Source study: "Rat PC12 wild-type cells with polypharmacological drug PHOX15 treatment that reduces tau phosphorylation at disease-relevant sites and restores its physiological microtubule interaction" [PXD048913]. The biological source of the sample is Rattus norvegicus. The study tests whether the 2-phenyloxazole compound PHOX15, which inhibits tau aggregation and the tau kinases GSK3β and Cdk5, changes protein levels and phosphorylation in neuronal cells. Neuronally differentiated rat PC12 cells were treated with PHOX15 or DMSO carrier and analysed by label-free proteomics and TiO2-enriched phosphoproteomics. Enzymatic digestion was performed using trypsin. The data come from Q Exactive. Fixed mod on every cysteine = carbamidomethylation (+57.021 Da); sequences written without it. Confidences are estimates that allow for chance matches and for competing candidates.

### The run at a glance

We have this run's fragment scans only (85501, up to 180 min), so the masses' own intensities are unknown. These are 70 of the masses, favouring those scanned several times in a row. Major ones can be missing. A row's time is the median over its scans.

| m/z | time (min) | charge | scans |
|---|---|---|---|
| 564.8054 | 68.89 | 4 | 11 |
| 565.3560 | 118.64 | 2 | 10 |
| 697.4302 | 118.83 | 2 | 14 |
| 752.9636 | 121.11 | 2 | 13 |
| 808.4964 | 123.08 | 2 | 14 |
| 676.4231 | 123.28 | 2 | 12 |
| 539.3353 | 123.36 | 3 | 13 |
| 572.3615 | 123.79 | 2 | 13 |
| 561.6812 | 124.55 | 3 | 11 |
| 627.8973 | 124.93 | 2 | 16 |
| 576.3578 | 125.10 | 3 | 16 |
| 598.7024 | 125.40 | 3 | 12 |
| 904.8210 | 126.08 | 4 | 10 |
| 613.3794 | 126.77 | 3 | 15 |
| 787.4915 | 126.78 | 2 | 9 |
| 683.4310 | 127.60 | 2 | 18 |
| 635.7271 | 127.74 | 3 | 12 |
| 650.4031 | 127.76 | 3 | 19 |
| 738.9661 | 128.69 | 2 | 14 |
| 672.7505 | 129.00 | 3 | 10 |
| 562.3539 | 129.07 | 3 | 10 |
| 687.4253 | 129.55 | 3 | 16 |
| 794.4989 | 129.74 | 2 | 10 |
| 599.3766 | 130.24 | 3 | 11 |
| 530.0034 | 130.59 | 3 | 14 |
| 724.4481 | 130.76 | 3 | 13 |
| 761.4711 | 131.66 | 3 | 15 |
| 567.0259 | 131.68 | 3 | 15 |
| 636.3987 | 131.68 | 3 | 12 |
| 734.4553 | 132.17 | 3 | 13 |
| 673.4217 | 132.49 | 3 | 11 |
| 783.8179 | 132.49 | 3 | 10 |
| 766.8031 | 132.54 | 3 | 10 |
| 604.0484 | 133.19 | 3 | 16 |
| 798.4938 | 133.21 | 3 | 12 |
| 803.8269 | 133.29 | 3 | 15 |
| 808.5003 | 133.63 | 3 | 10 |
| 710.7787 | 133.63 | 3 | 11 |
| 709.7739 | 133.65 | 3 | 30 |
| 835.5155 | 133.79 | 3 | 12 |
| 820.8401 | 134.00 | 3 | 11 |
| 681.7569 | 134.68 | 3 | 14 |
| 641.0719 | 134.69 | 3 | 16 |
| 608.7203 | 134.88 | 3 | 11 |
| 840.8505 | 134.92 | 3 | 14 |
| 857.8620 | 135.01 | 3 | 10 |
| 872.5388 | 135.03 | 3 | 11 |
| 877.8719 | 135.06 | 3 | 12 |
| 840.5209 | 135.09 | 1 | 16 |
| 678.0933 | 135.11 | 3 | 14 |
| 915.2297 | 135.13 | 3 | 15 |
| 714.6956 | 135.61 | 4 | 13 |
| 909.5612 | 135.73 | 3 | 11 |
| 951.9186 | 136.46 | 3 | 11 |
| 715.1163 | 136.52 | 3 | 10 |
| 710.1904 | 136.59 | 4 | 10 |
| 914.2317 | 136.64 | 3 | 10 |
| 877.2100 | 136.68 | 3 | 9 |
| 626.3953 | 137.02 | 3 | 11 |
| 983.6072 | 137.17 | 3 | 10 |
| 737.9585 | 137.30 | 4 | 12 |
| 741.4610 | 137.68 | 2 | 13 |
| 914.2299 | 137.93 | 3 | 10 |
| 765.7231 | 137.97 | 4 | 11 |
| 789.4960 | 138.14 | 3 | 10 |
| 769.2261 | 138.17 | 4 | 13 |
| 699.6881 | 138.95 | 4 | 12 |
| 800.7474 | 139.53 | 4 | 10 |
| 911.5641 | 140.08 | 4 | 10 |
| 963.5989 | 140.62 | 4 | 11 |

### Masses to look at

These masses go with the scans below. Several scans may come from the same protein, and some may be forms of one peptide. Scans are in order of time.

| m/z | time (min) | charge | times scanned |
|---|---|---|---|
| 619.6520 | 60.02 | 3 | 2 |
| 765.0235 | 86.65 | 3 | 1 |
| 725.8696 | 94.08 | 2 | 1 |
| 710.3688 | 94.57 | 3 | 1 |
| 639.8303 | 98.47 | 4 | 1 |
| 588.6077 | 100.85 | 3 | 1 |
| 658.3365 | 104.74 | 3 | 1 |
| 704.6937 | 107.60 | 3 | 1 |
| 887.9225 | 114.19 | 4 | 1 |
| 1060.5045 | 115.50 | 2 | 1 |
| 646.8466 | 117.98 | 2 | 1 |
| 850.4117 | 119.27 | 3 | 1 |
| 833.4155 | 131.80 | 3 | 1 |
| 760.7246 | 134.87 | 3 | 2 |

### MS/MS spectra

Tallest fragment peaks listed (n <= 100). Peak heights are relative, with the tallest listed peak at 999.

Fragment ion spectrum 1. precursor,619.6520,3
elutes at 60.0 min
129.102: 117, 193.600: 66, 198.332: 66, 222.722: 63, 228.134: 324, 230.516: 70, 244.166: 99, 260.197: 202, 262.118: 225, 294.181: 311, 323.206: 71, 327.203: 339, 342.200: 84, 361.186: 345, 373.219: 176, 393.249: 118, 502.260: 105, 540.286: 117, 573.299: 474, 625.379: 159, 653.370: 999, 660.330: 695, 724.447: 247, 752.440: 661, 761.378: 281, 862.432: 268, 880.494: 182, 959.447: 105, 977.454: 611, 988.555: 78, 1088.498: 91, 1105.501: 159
Assignments: b6 at 653.370, y6 at 660.330, b7 at 752.440, y9 at 977.454, y5 at 573.299, int(VQ) at 228.134, y7 at 761.378, y8 at 862.432, a7 at 724.447, b8 at 880.494, y3 at 373.219, a6 at 625.379, y10 at 1105.501, b5 at 540.286, y9-H2O at 959.447, y4 at 502.260, y10-NH3 at 1088.498
Candidates, best first: {"QRPASLVQDTTSAETPR": "99%"}
From: Heme oxygenase 1 (Hmox1, P06762)

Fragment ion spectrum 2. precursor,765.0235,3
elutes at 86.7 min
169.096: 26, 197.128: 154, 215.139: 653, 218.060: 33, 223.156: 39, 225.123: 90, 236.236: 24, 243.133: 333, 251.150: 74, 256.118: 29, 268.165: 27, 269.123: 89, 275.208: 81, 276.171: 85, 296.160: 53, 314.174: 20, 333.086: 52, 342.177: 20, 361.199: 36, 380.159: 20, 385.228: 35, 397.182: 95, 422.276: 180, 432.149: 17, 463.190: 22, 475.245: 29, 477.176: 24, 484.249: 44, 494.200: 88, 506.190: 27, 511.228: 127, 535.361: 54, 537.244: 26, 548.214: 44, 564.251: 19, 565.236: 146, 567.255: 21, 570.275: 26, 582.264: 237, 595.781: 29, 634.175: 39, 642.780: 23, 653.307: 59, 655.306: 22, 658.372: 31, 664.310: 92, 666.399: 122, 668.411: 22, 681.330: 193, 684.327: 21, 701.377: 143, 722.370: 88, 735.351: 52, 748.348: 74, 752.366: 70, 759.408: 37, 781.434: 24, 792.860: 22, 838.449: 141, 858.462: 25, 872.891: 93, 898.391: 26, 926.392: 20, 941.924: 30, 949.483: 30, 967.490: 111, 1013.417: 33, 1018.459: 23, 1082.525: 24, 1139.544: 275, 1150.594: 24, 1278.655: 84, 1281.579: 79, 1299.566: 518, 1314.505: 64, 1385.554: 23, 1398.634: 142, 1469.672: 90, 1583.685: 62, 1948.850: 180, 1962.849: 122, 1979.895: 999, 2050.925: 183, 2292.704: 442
Assignments: y18 at 1979.895, a2 at 215.139, y11 at 1299.566, b2 at 243.133, y10 at 1139.544, int(PGNQNA) at 582.264, y19 at 2050.925, y3 at 422.276, y12 at 1398.634, y7 at 838.449, int(PGNQN) at 511.228, y5 at 666.399, y18-NH3 at 1962.849, y8 at 967.490, int(PGNQ) at 397.182, b2-H2O at 225.123, y13 at 1469.672, int(PGN) at 269.123, int(FK) at 276.171, y2 at 275.208, y11-H2O at 1281.579, y4 at 535.361, b3-H2O at 296.160, int(CGD) at 333.086, y13++ at 735.351, y8++ at 484.249, int(CG) at 218.060, y17++ at 941.924, y8-H2O at 949.483, y8-H2O++ at 475.245, y10++ at 570.275, int(AP) at 169.096, y9 at 1082.525, y6 at 781.434, b3 at 314.174
Candidates, best first: {"EIAPGNQNAVCGDEGDMIFKK": "99%"}
From: Synaptotagmin-like protein 4 (Sytl4, Q8VHQ7)

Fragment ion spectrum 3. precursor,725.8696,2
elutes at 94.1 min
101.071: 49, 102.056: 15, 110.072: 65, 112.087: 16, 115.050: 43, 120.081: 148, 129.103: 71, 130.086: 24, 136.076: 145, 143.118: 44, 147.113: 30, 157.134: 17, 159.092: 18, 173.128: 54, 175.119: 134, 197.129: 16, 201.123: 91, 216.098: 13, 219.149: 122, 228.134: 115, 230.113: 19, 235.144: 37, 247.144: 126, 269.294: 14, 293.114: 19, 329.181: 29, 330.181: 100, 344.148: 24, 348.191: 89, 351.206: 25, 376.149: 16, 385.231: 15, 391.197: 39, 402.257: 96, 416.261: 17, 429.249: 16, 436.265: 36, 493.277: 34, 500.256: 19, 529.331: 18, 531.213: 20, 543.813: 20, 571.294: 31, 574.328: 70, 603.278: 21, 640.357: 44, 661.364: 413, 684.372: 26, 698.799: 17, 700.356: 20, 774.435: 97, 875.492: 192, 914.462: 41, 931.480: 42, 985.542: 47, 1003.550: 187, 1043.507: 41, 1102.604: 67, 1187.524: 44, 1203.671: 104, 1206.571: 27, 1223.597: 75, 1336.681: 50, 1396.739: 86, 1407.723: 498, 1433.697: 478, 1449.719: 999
Assignments: Imm-Y at 136.076, y1 at 175.119, b2 at 228.134, y3 at 402.257, y10 at 1223.597, y11 at 1336.681, b1 at 115.050, y8-NH3 at 914.462, y9-NH3 at 1043.507, b3 at 391.197, y5-NH3 at 571.294, y10-NH3 at 1206.571, y6-NH3 at 684.372, y6++ at 351.206, b5-H2O at 603.278, y4-NH3 at 500.256, Imm-R-NH3 at 112.087, y3-NH3 at 385.231, Imm-E at 102.056
Candidates, best first: {"[Carbamyl]-ALYETELADARR": "90%"}
From: Lamin-B1 (Lmnb1, P70615)

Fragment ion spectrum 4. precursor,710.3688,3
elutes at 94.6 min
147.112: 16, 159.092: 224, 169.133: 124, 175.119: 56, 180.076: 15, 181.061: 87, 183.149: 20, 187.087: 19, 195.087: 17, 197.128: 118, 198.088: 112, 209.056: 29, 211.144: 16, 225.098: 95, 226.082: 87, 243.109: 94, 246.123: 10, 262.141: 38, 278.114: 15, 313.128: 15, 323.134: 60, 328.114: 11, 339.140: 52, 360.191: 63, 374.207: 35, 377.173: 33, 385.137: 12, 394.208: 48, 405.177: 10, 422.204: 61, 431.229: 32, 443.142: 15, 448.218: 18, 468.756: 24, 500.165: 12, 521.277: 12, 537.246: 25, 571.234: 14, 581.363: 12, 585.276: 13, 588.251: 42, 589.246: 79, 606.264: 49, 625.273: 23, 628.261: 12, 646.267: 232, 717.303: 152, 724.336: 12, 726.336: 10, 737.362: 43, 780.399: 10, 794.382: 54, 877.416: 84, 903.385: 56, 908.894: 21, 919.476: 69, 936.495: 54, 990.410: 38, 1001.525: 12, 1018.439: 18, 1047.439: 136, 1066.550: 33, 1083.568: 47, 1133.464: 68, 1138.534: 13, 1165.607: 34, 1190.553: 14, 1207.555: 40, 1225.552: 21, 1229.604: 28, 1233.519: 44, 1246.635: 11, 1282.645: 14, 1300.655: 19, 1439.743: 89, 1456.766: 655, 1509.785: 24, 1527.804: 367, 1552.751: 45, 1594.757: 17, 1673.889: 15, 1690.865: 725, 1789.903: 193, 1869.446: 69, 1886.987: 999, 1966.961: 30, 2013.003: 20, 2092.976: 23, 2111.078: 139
Assignments: y15 at 1886.987, y13 at 1690.865, y11 at 1456.766, y12 at 1527.804, int(PV-CO) at 169.133, int(PV) at 197.128, b2-H2O at 225.098, b2 at 243.109, y11-NH3 at 1439.743, b2-NH3 at 226.082, y7-NH3 at 919.476, int(PVY) at 360.191, b4-NH3 at 422.204, b3-NH3 at 323.134, y1 at 175.119, y7 at 936.495, y8 at 1083.568, int(PLY) at 374.207, y8-NH3 at 1066.550, int(PVYA) at 431.229, y9-NH3 at 1229.604, y7++ at 468.756, y12-H2O at 1509.785, int(PL-CO) at 183.149, int(PL) at 211.144, y4 at 581.363, int(PLYF) at 521.277, y9 at 1246.635
Candidates, best first: {"QNPVYAPLYFPEELHRR": "99%"}
From: Heme oxygenase 1 (Hmox1, P06762)

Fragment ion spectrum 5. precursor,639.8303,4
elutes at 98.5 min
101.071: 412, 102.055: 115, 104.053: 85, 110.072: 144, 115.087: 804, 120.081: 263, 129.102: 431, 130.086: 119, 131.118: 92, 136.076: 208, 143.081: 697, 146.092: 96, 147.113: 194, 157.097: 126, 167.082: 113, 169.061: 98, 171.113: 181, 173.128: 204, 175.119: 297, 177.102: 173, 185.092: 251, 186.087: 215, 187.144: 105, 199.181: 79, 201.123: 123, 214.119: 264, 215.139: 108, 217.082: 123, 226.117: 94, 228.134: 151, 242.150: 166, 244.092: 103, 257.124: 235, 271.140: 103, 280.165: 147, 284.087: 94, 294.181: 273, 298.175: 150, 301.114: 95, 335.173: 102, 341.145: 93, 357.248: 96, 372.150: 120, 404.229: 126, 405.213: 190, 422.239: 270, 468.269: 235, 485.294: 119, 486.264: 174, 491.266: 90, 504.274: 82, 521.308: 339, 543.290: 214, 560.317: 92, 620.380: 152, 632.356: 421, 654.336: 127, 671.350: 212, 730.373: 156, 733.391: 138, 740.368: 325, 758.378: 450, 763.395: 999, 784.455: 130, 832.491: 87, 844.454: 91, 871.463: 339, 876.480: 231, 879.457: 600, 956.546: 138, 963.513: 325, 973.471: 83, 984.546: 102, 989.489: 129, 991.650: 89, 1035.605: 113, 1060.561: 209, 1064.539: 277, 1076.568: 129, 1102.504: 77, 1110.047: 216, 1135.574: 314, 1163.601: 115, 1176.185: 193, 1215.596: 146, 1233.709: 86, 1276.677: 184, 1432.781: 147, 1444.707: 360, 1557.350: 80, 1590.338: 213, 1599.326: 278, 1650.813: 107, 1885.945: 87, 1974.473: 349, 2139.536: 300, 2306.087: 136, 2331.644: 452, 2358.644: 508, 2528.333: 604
Assignments: b7 at 758.378, Imm-Q at 101.071, y12 at 1444.707, b8 at 871.463, b7-H2O at 740.368, y1 at 175.119, y4-NH3 at 468.269, b5 at 543.290, b6 at 671.350, b4 at 486.264, y10 at 1215.596, a9 at 956.546, y6 at 784.455, y19-H2O++ at 1076.568, y5-NH3 at 654.336, y4 at 485.294, y3+++ at 130.086, Imm-E at 102.055, b9 at 984.546, b17 at 1885.945, Imm-M at 104.053
Candidates, best first: {"RETVGQSLLQQTQMGDIWPGRR": "99%"}
From: Synaptotagmin-like protein 4 (Sytl4, Q8VHQ7)
Probably mixed in: TDPSIMGGMIVR (2+), giving b2 at 217.082, y6 at 632.356, y7 at 763.395, y8 at 876.480, y9 at 963.513, y10 at 1060.561

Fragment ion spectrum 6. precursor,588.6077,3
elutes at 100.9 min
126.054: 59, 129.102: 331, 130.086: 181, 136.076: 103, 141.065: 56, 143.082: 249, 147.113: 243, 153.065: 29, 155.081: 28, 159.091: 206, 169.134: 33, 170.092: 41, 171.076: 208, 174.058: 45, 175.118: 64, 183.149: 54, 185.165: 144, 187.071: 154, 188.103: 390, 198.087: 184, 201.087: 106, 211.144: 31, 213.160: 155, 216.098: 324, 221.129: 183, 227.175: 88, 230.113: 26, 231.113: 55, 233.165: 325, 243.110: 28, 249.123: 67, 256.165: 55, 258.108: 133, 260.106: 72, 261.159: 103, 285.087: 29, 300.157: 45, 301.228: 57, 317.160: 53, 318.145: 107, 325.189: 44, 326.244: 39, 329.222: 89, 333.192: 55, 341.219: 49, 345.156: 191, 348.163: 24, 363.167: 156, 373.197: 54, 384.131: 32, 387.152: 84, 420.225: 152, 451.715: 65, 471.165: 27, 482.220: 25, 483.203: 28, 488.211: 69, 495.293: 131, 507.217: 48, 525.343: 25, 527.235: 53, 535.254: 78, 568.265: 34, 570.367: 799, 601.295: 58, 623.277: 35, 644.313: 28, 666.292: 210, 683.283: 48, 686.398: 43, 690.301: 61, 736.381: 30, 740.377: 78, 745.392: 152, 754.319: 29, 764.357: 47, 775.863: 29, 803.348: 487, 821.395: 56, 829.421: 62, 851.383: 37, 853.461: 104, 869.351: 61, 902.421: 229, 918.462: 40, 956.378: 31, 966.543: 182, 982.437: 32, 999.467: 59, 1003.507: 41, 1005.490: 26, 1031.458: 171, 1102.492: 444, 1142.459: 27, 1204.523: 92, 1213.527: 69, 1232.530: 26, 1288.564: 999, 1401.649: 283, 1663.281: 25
Assignments: y11 at 1288.564, y6 at 803.348, y9 at 1102.492, a2 at 188.103, y1-H2O at 129.102, int(FL-CO) at 233.165, b2 at 216.098, y12 at 1401.649, y1 at 147.113, y7 at 902.421, y5 at 666.292, Imm-W at 159.091, b3-H2O at 345.156, b2-H2O at 198.087, int(TF-CO) at 221.129, y1-NH3 at 130.086, y8 at 1031.458, b3 at 363.167, int(GE) at 187.071, y3 at 420.225, int(GEA) at 258.108, int(EA) at 201.087, int(FL) at 261.159, int(GEAE) at 387.152, y4 at 535.254, y10-H2O at 1213.527, int(TF) at 249.123, y7++ at 451.715, int(TF-H2O) at 231.113, y2 at 333.192, int(LGE) at 300.157, int(HMD) at 384.131, int(VHMD) at 483.203, int(HMDS) at 471.165
Candidates, best first: {"NTFLGEAEVHMDSWK": "99%"}
From: Synaptotagmin-like protein 4 (Sytl4, Q8VHQ7)

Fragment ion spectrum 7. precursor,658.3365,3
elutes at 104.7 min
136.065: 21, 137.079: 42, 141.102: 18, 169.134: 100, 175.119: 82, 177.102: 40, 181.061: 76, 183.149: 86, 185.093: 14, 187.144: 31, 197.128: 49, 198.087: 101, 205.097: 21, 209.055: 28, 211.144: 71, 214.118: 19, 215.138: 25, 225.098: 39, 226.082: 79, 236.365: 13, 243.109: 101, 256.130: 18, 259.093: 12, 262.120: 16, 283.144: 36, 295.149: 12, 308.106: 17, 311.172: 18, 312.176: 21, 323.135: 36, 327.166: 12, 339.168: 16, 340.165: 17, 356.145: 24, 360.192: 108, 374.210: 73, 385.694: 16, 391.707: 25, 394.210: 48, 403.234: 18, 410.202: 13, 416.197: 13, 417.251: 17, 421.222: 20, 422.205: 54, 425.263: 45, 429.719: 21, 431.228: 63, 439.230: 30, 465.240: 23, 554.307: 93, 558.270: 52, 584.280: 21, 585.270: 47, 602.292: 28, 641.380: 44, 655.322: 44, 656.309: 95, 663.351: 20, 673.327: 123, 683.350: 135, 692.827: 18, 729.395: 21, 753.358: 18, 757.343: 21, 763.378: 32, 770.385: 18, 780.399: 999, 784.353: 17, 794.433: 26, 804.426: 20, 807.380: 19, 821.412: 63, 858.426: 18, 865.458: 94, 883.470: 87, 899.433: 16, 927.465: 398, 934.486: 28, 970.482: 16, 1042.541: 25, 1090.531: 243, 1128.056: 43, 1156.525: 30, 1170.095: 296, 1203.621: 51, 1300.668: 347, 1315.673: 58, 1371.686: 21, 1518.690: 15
Against scan 4, this peptide measures about 156.10 Da lighter. Recurring here: scan 4's b2 and y1. Moved by the same mass: scan 4's y4 to 425.263 (y3 here), y7 to 780.399 (y6 here), y8 to 927.465 (y7 here), y9 to 1090.531 (y8 here), y11 to 1300.668 (y10 here).
Assignments: y6 at 780.399, y7 at 927.465, y10 at 1300.668, y8 at 1090.531, y5 at 683.350, b6 at 673.327, int(PVY) at 360.192, b2 at 243.109, int(PV-CO) at 169.134, b6-NH3 at 656.309, b8-H2O at 865.458, y4 at 554.307, b8 at 883.470, int(PL-CO) at 183.149, y1 at 175.119, b2-NH3 at 226.082, int(PLY) at 374.210, int(PL) at 211.144, int(PVYA) at 431.228, b4-NH3 at 422.205, y9 at 1203.621, int(PV) at 197.128, b5-NH3 at 585.270, y3 at 425.263, b6-H2O at 655.322, b2-H2O at 225.098, b3-NH3 at 323.135, y6-NH3 at 763.378, b4 at 439.230, b5 at 602.292, int(PEE) at 356.145, y2 at 312.176, y11 at 1371.686, b5-H2O at 584.280, b4-H2O at 421.222, int(NPV) at 311.172, b7 at 770.385, b7-NH3 at 753.358, b3 at 340.165, y2-NH3 at 295.149, int(EE) at 259.093
Candidates, best first: {"QNPVYAPLYFPEELHR": "99%"}
From: Heme oxygenase 1 (Hmox1, P06762)

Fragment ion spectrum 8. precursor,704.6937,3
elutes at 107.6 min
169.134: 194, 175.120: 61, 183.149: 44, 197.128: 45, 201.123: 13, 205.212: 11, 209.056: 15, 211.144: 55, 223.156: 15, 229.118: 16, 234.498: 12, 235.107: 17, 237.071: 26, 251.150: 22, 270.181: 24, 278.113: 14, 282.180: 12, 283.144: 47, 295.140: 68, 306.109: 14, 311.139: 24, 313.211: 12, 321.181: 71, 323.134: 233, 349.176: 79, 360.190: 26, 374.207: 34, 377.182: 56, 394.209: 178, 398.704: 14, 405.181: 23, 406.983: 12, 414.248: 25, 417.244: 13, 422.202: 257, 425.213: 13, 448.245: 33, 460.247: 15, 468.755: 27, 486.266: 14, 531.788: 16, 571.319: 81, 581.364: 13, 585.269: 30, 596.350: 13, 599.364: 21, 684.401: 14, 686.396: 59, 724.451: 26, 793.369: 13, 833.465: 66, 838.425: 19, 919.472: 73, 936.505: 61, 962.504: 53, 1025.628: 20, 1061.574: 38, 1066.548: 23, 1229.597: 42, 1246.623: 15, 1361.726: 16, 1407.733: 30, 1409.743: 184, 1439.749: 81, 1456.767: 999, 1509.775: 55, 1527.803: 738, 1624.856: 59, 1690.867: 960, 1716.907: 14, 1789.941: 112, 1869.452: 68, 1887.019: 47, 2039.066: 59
Relative to scan 4, the neutral mass is about 17.03 Da lighter. Shared peaks include that scan's y4, y7, y7++, y9, y11, y12, y13 and y15.
Assignments: y11 at 1456.767, y13 at 1690.867, y12 at 1527.803, b4 at 422.202, b3 at 323.134, int(PV-CO) at 169.134, a4 at 394.209, y14 at 1789.941, y11-NH3 at 1439.749, y7-NH3 at 919.472, a3 at 295.140, y1 at 175.120, y7 at 936.505, y12-H2O at 1509.775, int(PL) at 211.144, y15 at 1887.019, int(YF-CO) at 283.144, int(PV) at 197.128, int(PL-CO) at 183.149, y9-NH3 at 1229.597, int(PLY) at 374.207, b5 at 585.269, y7++ at 468.755, int(PVY) at 360.190, int(YF) at 311.139, y8-NH3 at 1066.548, b4-NH3 at 405.181, int(LH) at 251.150, int(YA) at 235.107, y9 at 1246.623, b2-NH3 at 209.056, int(LH-CO) at 223.156, y7-NH3++ at 460.247, b3-NH3 at 306.109, y4 at 581.364, int(APL) at 282.180, y2-H2O at 313.211
Candidates, best first: {"[Gln->pyro-Glu]-QNPVYAPLYFPEELHRR": "99%"}
From: Heme oxygenase 1 (Hmox1, P06762)

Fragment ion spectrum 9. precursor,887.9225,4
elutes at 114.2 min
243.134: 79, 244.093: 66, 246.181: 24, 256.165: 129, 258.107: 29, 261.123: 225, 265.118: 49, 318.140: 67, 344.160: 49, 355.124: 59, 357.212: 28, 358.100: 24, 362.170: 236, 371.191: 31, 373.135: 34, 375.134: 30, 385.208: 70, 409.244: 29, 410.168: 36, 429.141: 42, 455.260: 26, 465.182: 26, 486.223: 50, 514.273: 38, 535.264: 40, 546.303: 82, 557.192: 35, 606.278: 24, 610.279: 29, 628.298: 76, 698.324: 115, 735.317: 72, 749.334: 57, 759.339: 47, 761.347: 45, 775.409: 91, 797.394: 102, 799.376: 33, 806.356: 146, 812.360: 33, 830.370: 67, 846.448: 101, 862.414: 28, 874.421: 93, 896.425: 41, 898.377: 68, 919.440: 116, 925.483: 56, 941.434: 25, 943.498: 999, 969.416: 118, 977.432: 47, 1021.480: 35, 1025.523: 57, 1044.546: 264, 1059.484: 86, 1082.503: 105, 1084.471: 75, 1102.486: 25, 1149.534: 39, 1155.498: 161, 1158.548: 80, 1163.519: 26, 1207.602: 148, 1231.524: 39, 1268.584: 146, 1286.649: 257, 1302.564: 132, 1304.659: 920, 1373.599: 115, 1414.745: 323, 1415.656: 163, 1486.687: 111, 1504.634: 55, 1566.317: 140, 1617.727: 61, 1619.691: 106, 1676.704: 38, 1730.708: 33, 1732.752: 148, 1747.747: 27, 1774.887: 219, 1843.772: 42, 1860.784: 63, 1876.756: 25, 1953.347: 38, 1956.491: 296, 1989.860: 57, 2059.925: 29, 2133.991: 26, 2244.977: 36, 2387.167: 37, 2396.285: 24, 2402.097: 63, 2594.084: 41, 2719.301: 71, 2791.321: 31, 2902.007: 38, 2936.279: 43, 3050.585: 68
Assignments: y8 at 943.498, y11 at 1304.659, y9 at 1044.546, int(PYT) at 362.170, y10 at 1207.602, b3 at 256.165, int(PATQHY) at 698.324, y7 at 846.448, y6 at 775.409, y4 at 546.303, b6 at 628.298, y22 at 2719.301, b4 at 385.208, b8 at 830.370, b14 at 1617.727, int(EQD-H2O) at 355.124, int(PHWQEA) at 749.334, y8-H2O at 925.483, int(PYT-H2O) at 344.160, b7 at 759.339, b9 at 977.432, int(PATQH) at 535.264, int(EQD) at 373.135, b8-H2O at 812.360, int(LEQ) at 371.191, int(QDM) at 375.134, y3 at 409.244, b6-H2O at 610.279, a4 at 357.212, int(DMAF) at 465.182, b10 at 1163.519, y2 at 246.181
Candidates, best first: {"AALEQDMAFWYGPHWQEAIPYTPATQHYVK": "99%"}
From: Heme oxygenase 1 (Hmox1, P06762)

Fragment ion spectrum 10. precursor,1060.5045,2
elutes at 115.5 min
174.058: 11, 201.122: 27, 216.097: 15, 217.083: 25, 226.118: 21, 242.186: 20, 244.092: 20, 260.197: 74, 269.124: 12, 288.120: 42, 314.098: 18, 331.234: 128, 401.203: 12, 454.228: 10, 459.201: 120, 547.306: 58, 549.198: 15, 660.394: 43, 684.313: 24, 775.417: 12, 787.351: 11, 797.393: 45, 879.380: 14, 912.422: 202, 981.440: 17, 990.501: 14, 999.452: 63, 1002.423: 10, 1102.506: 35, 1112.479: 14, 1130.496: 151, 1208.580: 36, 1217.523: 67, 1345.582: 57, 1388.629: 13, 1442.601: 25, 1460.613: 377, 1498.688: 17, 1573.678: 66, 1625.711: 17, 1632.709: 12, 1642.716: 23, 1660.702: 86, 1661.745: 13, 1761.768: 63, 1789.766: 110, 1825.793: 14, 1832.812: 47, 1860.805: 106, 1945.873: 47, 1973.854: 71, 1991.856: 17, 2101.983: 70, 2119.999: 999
Assignments: parent at 2119.999, b12 at 1460.613, b7 at 912.422, b9 at 1130.496, y3 at 331.234, b3 at 459.201, b15 at 1789.766, b16 at 1860.805, y2 at 260.197, b10 at 1217.523, b13 at 1573.678, b8 at 999.452, a15 at 1761.768, y5 at 547.306, b11 at 1345.582, a16 at 1832.812, b6 at 797.393, y6 at 660.394, int(SEA) at 288.120, y11 at 1208.580, a9 at 1102.506, int(LS) at 201.122, b12-H2O at 1442.601, int(SE) at 217.083, b5 at 684.313, b14-H2O at 1642.716, int(PQ) at 226.118, int(QD) at 244.092, y2-H2O at 242.186, b8-H2O at 981.440, int(SQ) at 216.097, y9 at 990.501, b9-H2O at 1112.479, y7 at 775.417, int(LSEA) at 401.203, b1 at 174.058, b13++ at 787.351, int(PQLD) at 454.228
Candidates, best first: {"[Acetyl]-MERPQLDSMSQDLSEALK": "99%"}
From: Heme oxygenase 1 (Hmox1, P06762)

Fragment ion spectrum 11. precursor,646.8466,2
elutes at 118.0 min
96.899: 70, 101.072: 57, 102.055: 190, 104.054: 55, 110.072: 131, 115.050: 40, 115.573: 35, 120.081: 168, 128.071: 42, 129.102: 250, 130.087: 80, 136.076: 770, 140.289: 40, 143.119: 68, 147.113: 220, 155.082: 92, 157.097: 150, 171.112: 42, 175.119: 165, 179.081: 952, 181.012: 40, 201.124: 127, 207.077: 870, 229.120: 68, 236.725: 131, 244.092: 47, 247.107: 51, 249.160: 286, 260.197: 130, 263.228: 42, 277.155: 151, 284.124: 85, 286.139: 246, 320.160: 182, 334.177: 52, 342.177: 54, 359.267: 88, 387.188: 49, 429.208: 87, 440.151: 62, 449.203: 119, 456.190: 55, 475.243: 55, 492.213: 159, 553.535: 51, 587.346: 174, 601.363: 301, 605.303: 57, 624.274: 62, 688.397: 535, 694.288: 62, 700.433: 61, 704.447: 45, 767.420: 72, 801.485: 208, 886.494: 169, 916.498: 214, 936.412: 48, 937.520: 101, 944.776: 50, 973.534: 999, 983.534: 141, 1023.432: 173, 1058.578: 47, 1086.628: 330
Assignments: y10 at 973.534, a1 at 179.081, b1 at 207.077, Imm-Y at 136.076, y7 at 688.397, y11 at 1086.628, y6 at 601.363, y1-H2O at 129.102, int(LGD) at 286.139, y1 at 147.113, y9 at 916.498, y8 at 801.485, b2 at 320.160, b4 at 492.213, y2 at 260.197, int(LS) at 201.124, y3 at 359.267, y1-NH3 at 130.087, int(DL) at 229.120, int(LG-CO) at 143.119, Imm-Q at 101.072, b5 at 605.303, int(GGQV) at 342.177, int(LG) at 171.112, int(GG) at 115.050
Candidates, best first: {"[Carbamyl]-YLGDLSGGQVLK": "85%"}
From: Heme oxygenase 1 (Hmox1, P06762)

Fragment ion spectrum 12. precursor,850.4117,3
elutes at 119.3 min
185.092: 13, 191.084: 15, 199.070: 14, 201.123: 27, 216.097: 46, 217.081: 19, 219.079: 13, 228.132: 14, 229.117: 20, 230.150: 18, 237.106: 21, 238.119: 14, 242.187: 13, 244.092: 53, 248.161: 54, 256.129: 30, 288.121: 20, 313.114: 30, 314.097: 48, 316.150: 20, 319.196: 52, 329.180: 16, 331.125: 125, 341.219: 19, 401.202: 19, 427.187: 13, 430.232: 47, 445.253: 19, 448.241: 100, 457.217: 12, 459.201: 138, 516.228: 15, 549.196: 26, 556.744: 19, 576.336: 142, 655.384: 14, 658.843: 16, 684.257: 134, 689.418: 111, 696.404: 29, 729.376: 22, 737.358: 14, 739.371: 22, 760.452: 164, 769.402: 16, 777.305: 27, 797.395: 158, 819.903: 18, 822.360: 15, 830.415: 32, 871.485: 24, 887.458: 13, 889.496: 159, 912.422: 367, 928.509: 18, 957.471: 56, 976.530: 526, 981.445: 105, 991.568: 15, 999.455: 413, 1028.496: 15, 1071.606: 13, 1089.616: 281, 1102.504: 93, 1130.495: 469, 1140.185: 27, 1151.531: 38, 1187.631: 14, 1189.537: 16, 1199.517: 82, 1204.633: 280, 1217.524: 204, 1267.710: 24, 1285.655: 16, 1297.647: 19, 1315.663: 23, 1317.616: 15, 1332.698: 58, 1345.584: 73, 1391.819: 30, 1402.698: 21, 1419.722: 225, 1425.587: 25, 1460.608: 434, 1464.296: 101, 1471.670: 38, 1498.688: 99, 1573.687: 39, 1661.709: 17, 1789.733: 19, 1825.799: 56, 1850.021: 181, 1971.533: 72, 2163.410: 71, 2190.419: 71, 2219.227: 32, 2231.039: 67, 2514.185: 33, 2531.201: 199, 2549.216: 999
Against scan 10, this peptide measures about 429.22 Da heavier. Shared peaks include scan 10's b6, b7, b8, b9, b10, b11, b12 and b13. Moved by the same mass: that scan's y2 to 689.418 (y6 here), y3 to 760.452 (y7 here), y5 to 976.530 (y9 here), y6 to 1089.616 (y10 here), y7 to 1204.633 (y11 here).
Assignments: parent at 2549.216, y9 at 976.530, b9 at 1130.495, b12 at 1460.608, b8 at 999.455, b7 at 912.422, y10 at 1089.616, y11 at 1204.633, y13 at 1419.722, b10 at 1217.524, y7 at 760.452, y8 at 889.496, b6 at 797.395, y5 at 576.336, b3 at 459.201, int(SQD) at 331.125, y6 at 689.418, b8-H2O at 981.445, y4 at 448.241, a9 at 1102.504, b10-H2O at 1199.517, b11 at 1345.584, b19 at 2231.039, y12 at 1332.698, y2 at 248.161, int(QD) at 244.092, y3 at 319.196, y4-H2O at 430.232, int(SQ) at 216.097, b13 at 1573.687, b20++ at 1151.531, int(SQD-H2O) at 313.114, int(LS) at 201.123, y8-H2O at 871.485, y12-NH3 at 1315.663, y13-NH3 at 1402.698, int(SEA) at 288.121, int(LDS) at 316.150, int(LD) at 229.117, int(SE) at 217.081, int(LSEA) at 401.202, b9-H2O++ at 556.744, y8++ at 445.253, y2-H2O at 230.150, int(KEA) at 329.180, a6 at 769.402, a10 at 1189.537, b14-NH3++ at 822.360, int(SM-CO) at 191.084, int(SE-H2O) at 199.070, int(SM) at 219.079, int(LK) at 242.187, y10-H2O at 1071.606
Candidates, best first: {"[Acetyl]-MERPQLDSMSQDLSEALKEATK": "99%"}
From: Heme oxygenase 1 (Hmox1, P06762)

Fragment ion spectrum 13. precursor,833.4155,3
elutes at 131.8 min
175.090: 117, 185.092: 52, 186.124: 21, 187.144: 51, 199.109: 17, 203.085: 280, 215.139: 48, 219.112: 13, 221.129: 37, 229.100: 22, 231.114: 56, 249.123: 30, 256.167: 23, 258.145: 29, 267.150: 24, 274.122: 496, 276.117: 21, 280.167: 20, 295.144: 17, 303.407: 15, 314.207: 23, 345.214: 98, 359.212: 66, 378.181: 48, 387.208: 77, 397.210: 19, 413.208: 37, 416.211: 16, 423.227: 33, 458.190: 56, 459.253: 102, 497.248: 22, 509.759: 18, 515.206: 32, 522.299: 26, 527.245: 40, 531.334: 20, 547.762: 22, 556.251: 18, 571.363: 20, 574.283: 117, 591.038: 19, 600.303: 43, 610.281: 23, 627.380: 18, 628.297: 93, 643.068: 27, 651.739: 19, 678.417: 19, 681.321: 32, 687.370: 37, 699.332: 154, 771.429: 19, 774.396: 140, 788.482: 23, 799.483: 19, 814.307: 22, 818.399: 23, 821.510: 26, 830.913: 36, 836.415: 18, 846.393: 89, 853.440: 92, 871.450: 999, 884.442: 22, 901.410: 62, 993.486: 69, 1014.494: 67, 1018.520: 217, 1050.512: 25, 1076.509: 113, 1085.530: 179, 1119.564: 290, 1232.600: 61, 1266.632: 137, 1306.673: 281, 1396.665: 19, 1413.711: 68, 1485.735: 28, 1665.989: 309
Assignments: y8 at 871.450, b3 at 274.122, y10 at 1119.564, b2 at 203.085, y9 at 1018.520, b12 at 1085.530, y7 at 774.396, y11 at 1266.632, a2 at 175.090, y5 at 574.283, y4 at 459.253, y3 at 345.214, y8-H2O at 853.440, b4 at 387.208, y12 at 1413.711, b11 at 1014.494, a4 at 359.212, b10 at 901.410, b13 at 1232.600, int(FT-H2O) at 231.114, int(PSSGE) at 458.190, int(PS) at 185.092, int(PSIDN) at 527.245, y6 at 687.370, y4-H2O++ at 221.129, int(PSSGEG) at 515.206, int(FT) at 249.123, int(FF-CO) at 267.150, y12-NH3 at 1396.665, y9++ at 509.759, int(FF) at 295.144, int(PT) at 199.109, int(AF) at 219.112
Candidates, best first: {"AMALPSSGEGLAFFTFPSIDNPTK": "99%"}
From: Heme oxygenase 1 (Hmox1, P06762)

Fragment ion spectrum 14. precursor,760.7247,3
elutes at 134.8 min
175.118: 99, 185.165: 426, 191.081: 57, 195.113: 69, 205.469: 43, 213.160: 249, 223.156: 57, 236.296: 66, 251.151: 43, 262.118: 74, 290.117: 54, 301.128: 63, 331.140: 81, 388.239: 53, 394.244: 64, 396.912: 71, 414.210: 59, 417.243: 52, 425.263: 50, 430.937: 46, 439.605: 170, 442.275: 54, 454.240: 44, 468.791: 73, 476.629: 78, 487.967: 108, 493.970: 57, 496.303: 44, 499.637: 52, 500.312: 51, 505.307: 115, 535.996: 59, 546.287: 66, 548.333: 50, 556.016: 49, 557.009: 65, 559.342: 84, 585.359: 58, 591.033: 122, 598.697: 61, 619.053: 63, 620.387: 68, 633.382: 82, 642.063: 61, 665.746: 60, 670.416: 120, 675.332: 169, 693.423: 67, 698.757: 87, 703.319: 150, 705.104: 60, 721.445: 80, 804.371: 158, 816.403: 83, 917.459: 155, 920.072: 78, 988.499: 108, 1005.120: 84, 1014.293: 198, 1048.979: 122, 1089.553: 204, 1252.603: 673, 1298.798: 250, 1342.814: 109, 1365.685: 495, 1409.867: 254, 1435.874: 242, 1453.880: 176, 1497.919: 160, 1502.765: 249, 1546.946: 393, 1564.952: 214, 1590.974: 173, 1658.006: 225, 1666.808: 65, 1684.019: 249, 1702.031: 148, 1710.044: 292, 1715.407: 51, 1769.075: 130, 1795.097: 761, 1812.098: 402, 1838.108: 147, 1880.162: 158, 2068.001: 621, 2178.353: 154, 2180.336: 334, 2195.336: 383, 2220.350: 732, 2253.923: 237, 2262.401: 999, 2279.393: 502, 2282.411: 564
Assignments: y10 at 1252.603, y17 at 2068.001, y11 at 1365.685, a2 at 185.165, y12 at 1502.765, b2 at 213.160, y9 at 1089.553, y5 at 675.332, y6 at 804.371, y7 at 917.459, y8 at 988.499, y1 at 175.118, y4 at 546.287, int(LYH) at 414.210, int(MAS) at 290.117, y3 at 417.243
Candidates, best first: {"LVMASLYHIYTALEEEIER": "99%"}
From: Heme oxygenase 1 (Hmox1, P06762)

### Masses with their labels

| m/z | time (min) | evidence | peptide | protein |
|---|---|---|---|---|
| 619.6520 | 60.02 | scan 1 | QRPASLVQDTTSAETPR | Hmox1 |
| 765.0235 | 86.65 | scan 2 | EIAPGNQNAVCGDEGDMIFKK | Sytl4 |
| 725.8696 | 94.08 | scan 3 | [Carbamyl]-ALYETELADARR | Lmnb1 |
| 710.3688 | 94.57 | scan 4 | QNPVYAPLYFPEELHRR | Hmox1 |
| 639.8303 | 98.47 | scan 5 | RETVGQSLLQQTQMGDIWPGRR | Sytl4 |
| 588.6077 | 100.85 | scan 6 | NTFLGEAEVHMDSWK | Sytl4 |
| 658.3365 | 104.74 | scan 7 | QNPVYAPLYFPEELHR | Hmox1 |
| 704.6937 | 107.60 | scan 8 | [Gln->pyro-Glu]-QNPVYAPLYFPEELHRR | Hmox1 |
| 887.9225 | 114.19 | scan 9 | AALEQDMAFWYGPHWQEAIPYTPATQHYVK | Hmox1 |
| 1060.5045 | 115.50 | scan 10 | [Acetyl]-MERPQLDSMSQDLSEALK | Hmox1 |
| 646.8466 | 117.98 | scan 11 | [Carbamyl]-YLGDLSGGQVLK | Hmox1 |
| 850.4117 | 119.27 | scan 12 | [Acetyl]-MERPQLDSMSQDLSEALKEATK | Hmox1 |
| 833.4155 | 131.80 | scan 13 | AMALPSSGEGLAFFTFPSIDNPTK | Hmox1 |
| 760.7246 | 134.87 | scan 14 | LVMASLYHIYTALEEEIER | Hmox1 |

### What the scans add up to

- Scans 1, 4, 7, 8, 9, 10, 11, 12, 13 and 14: 9 peptides of Heme oxygenase 1 (Hmox1, P06762). These scans cover residues 1-22, 49-67, 70-116, 137-148, 154-177 and 238-254 of its 289 residues.
- Scans 2, 5 and 6: 3 peptides of Synaptotagmin-like protein 4 (Sytl4, Q8VHQ7). These scans cover residues 149-170, 240-260 and 456-470 of its 672 residues.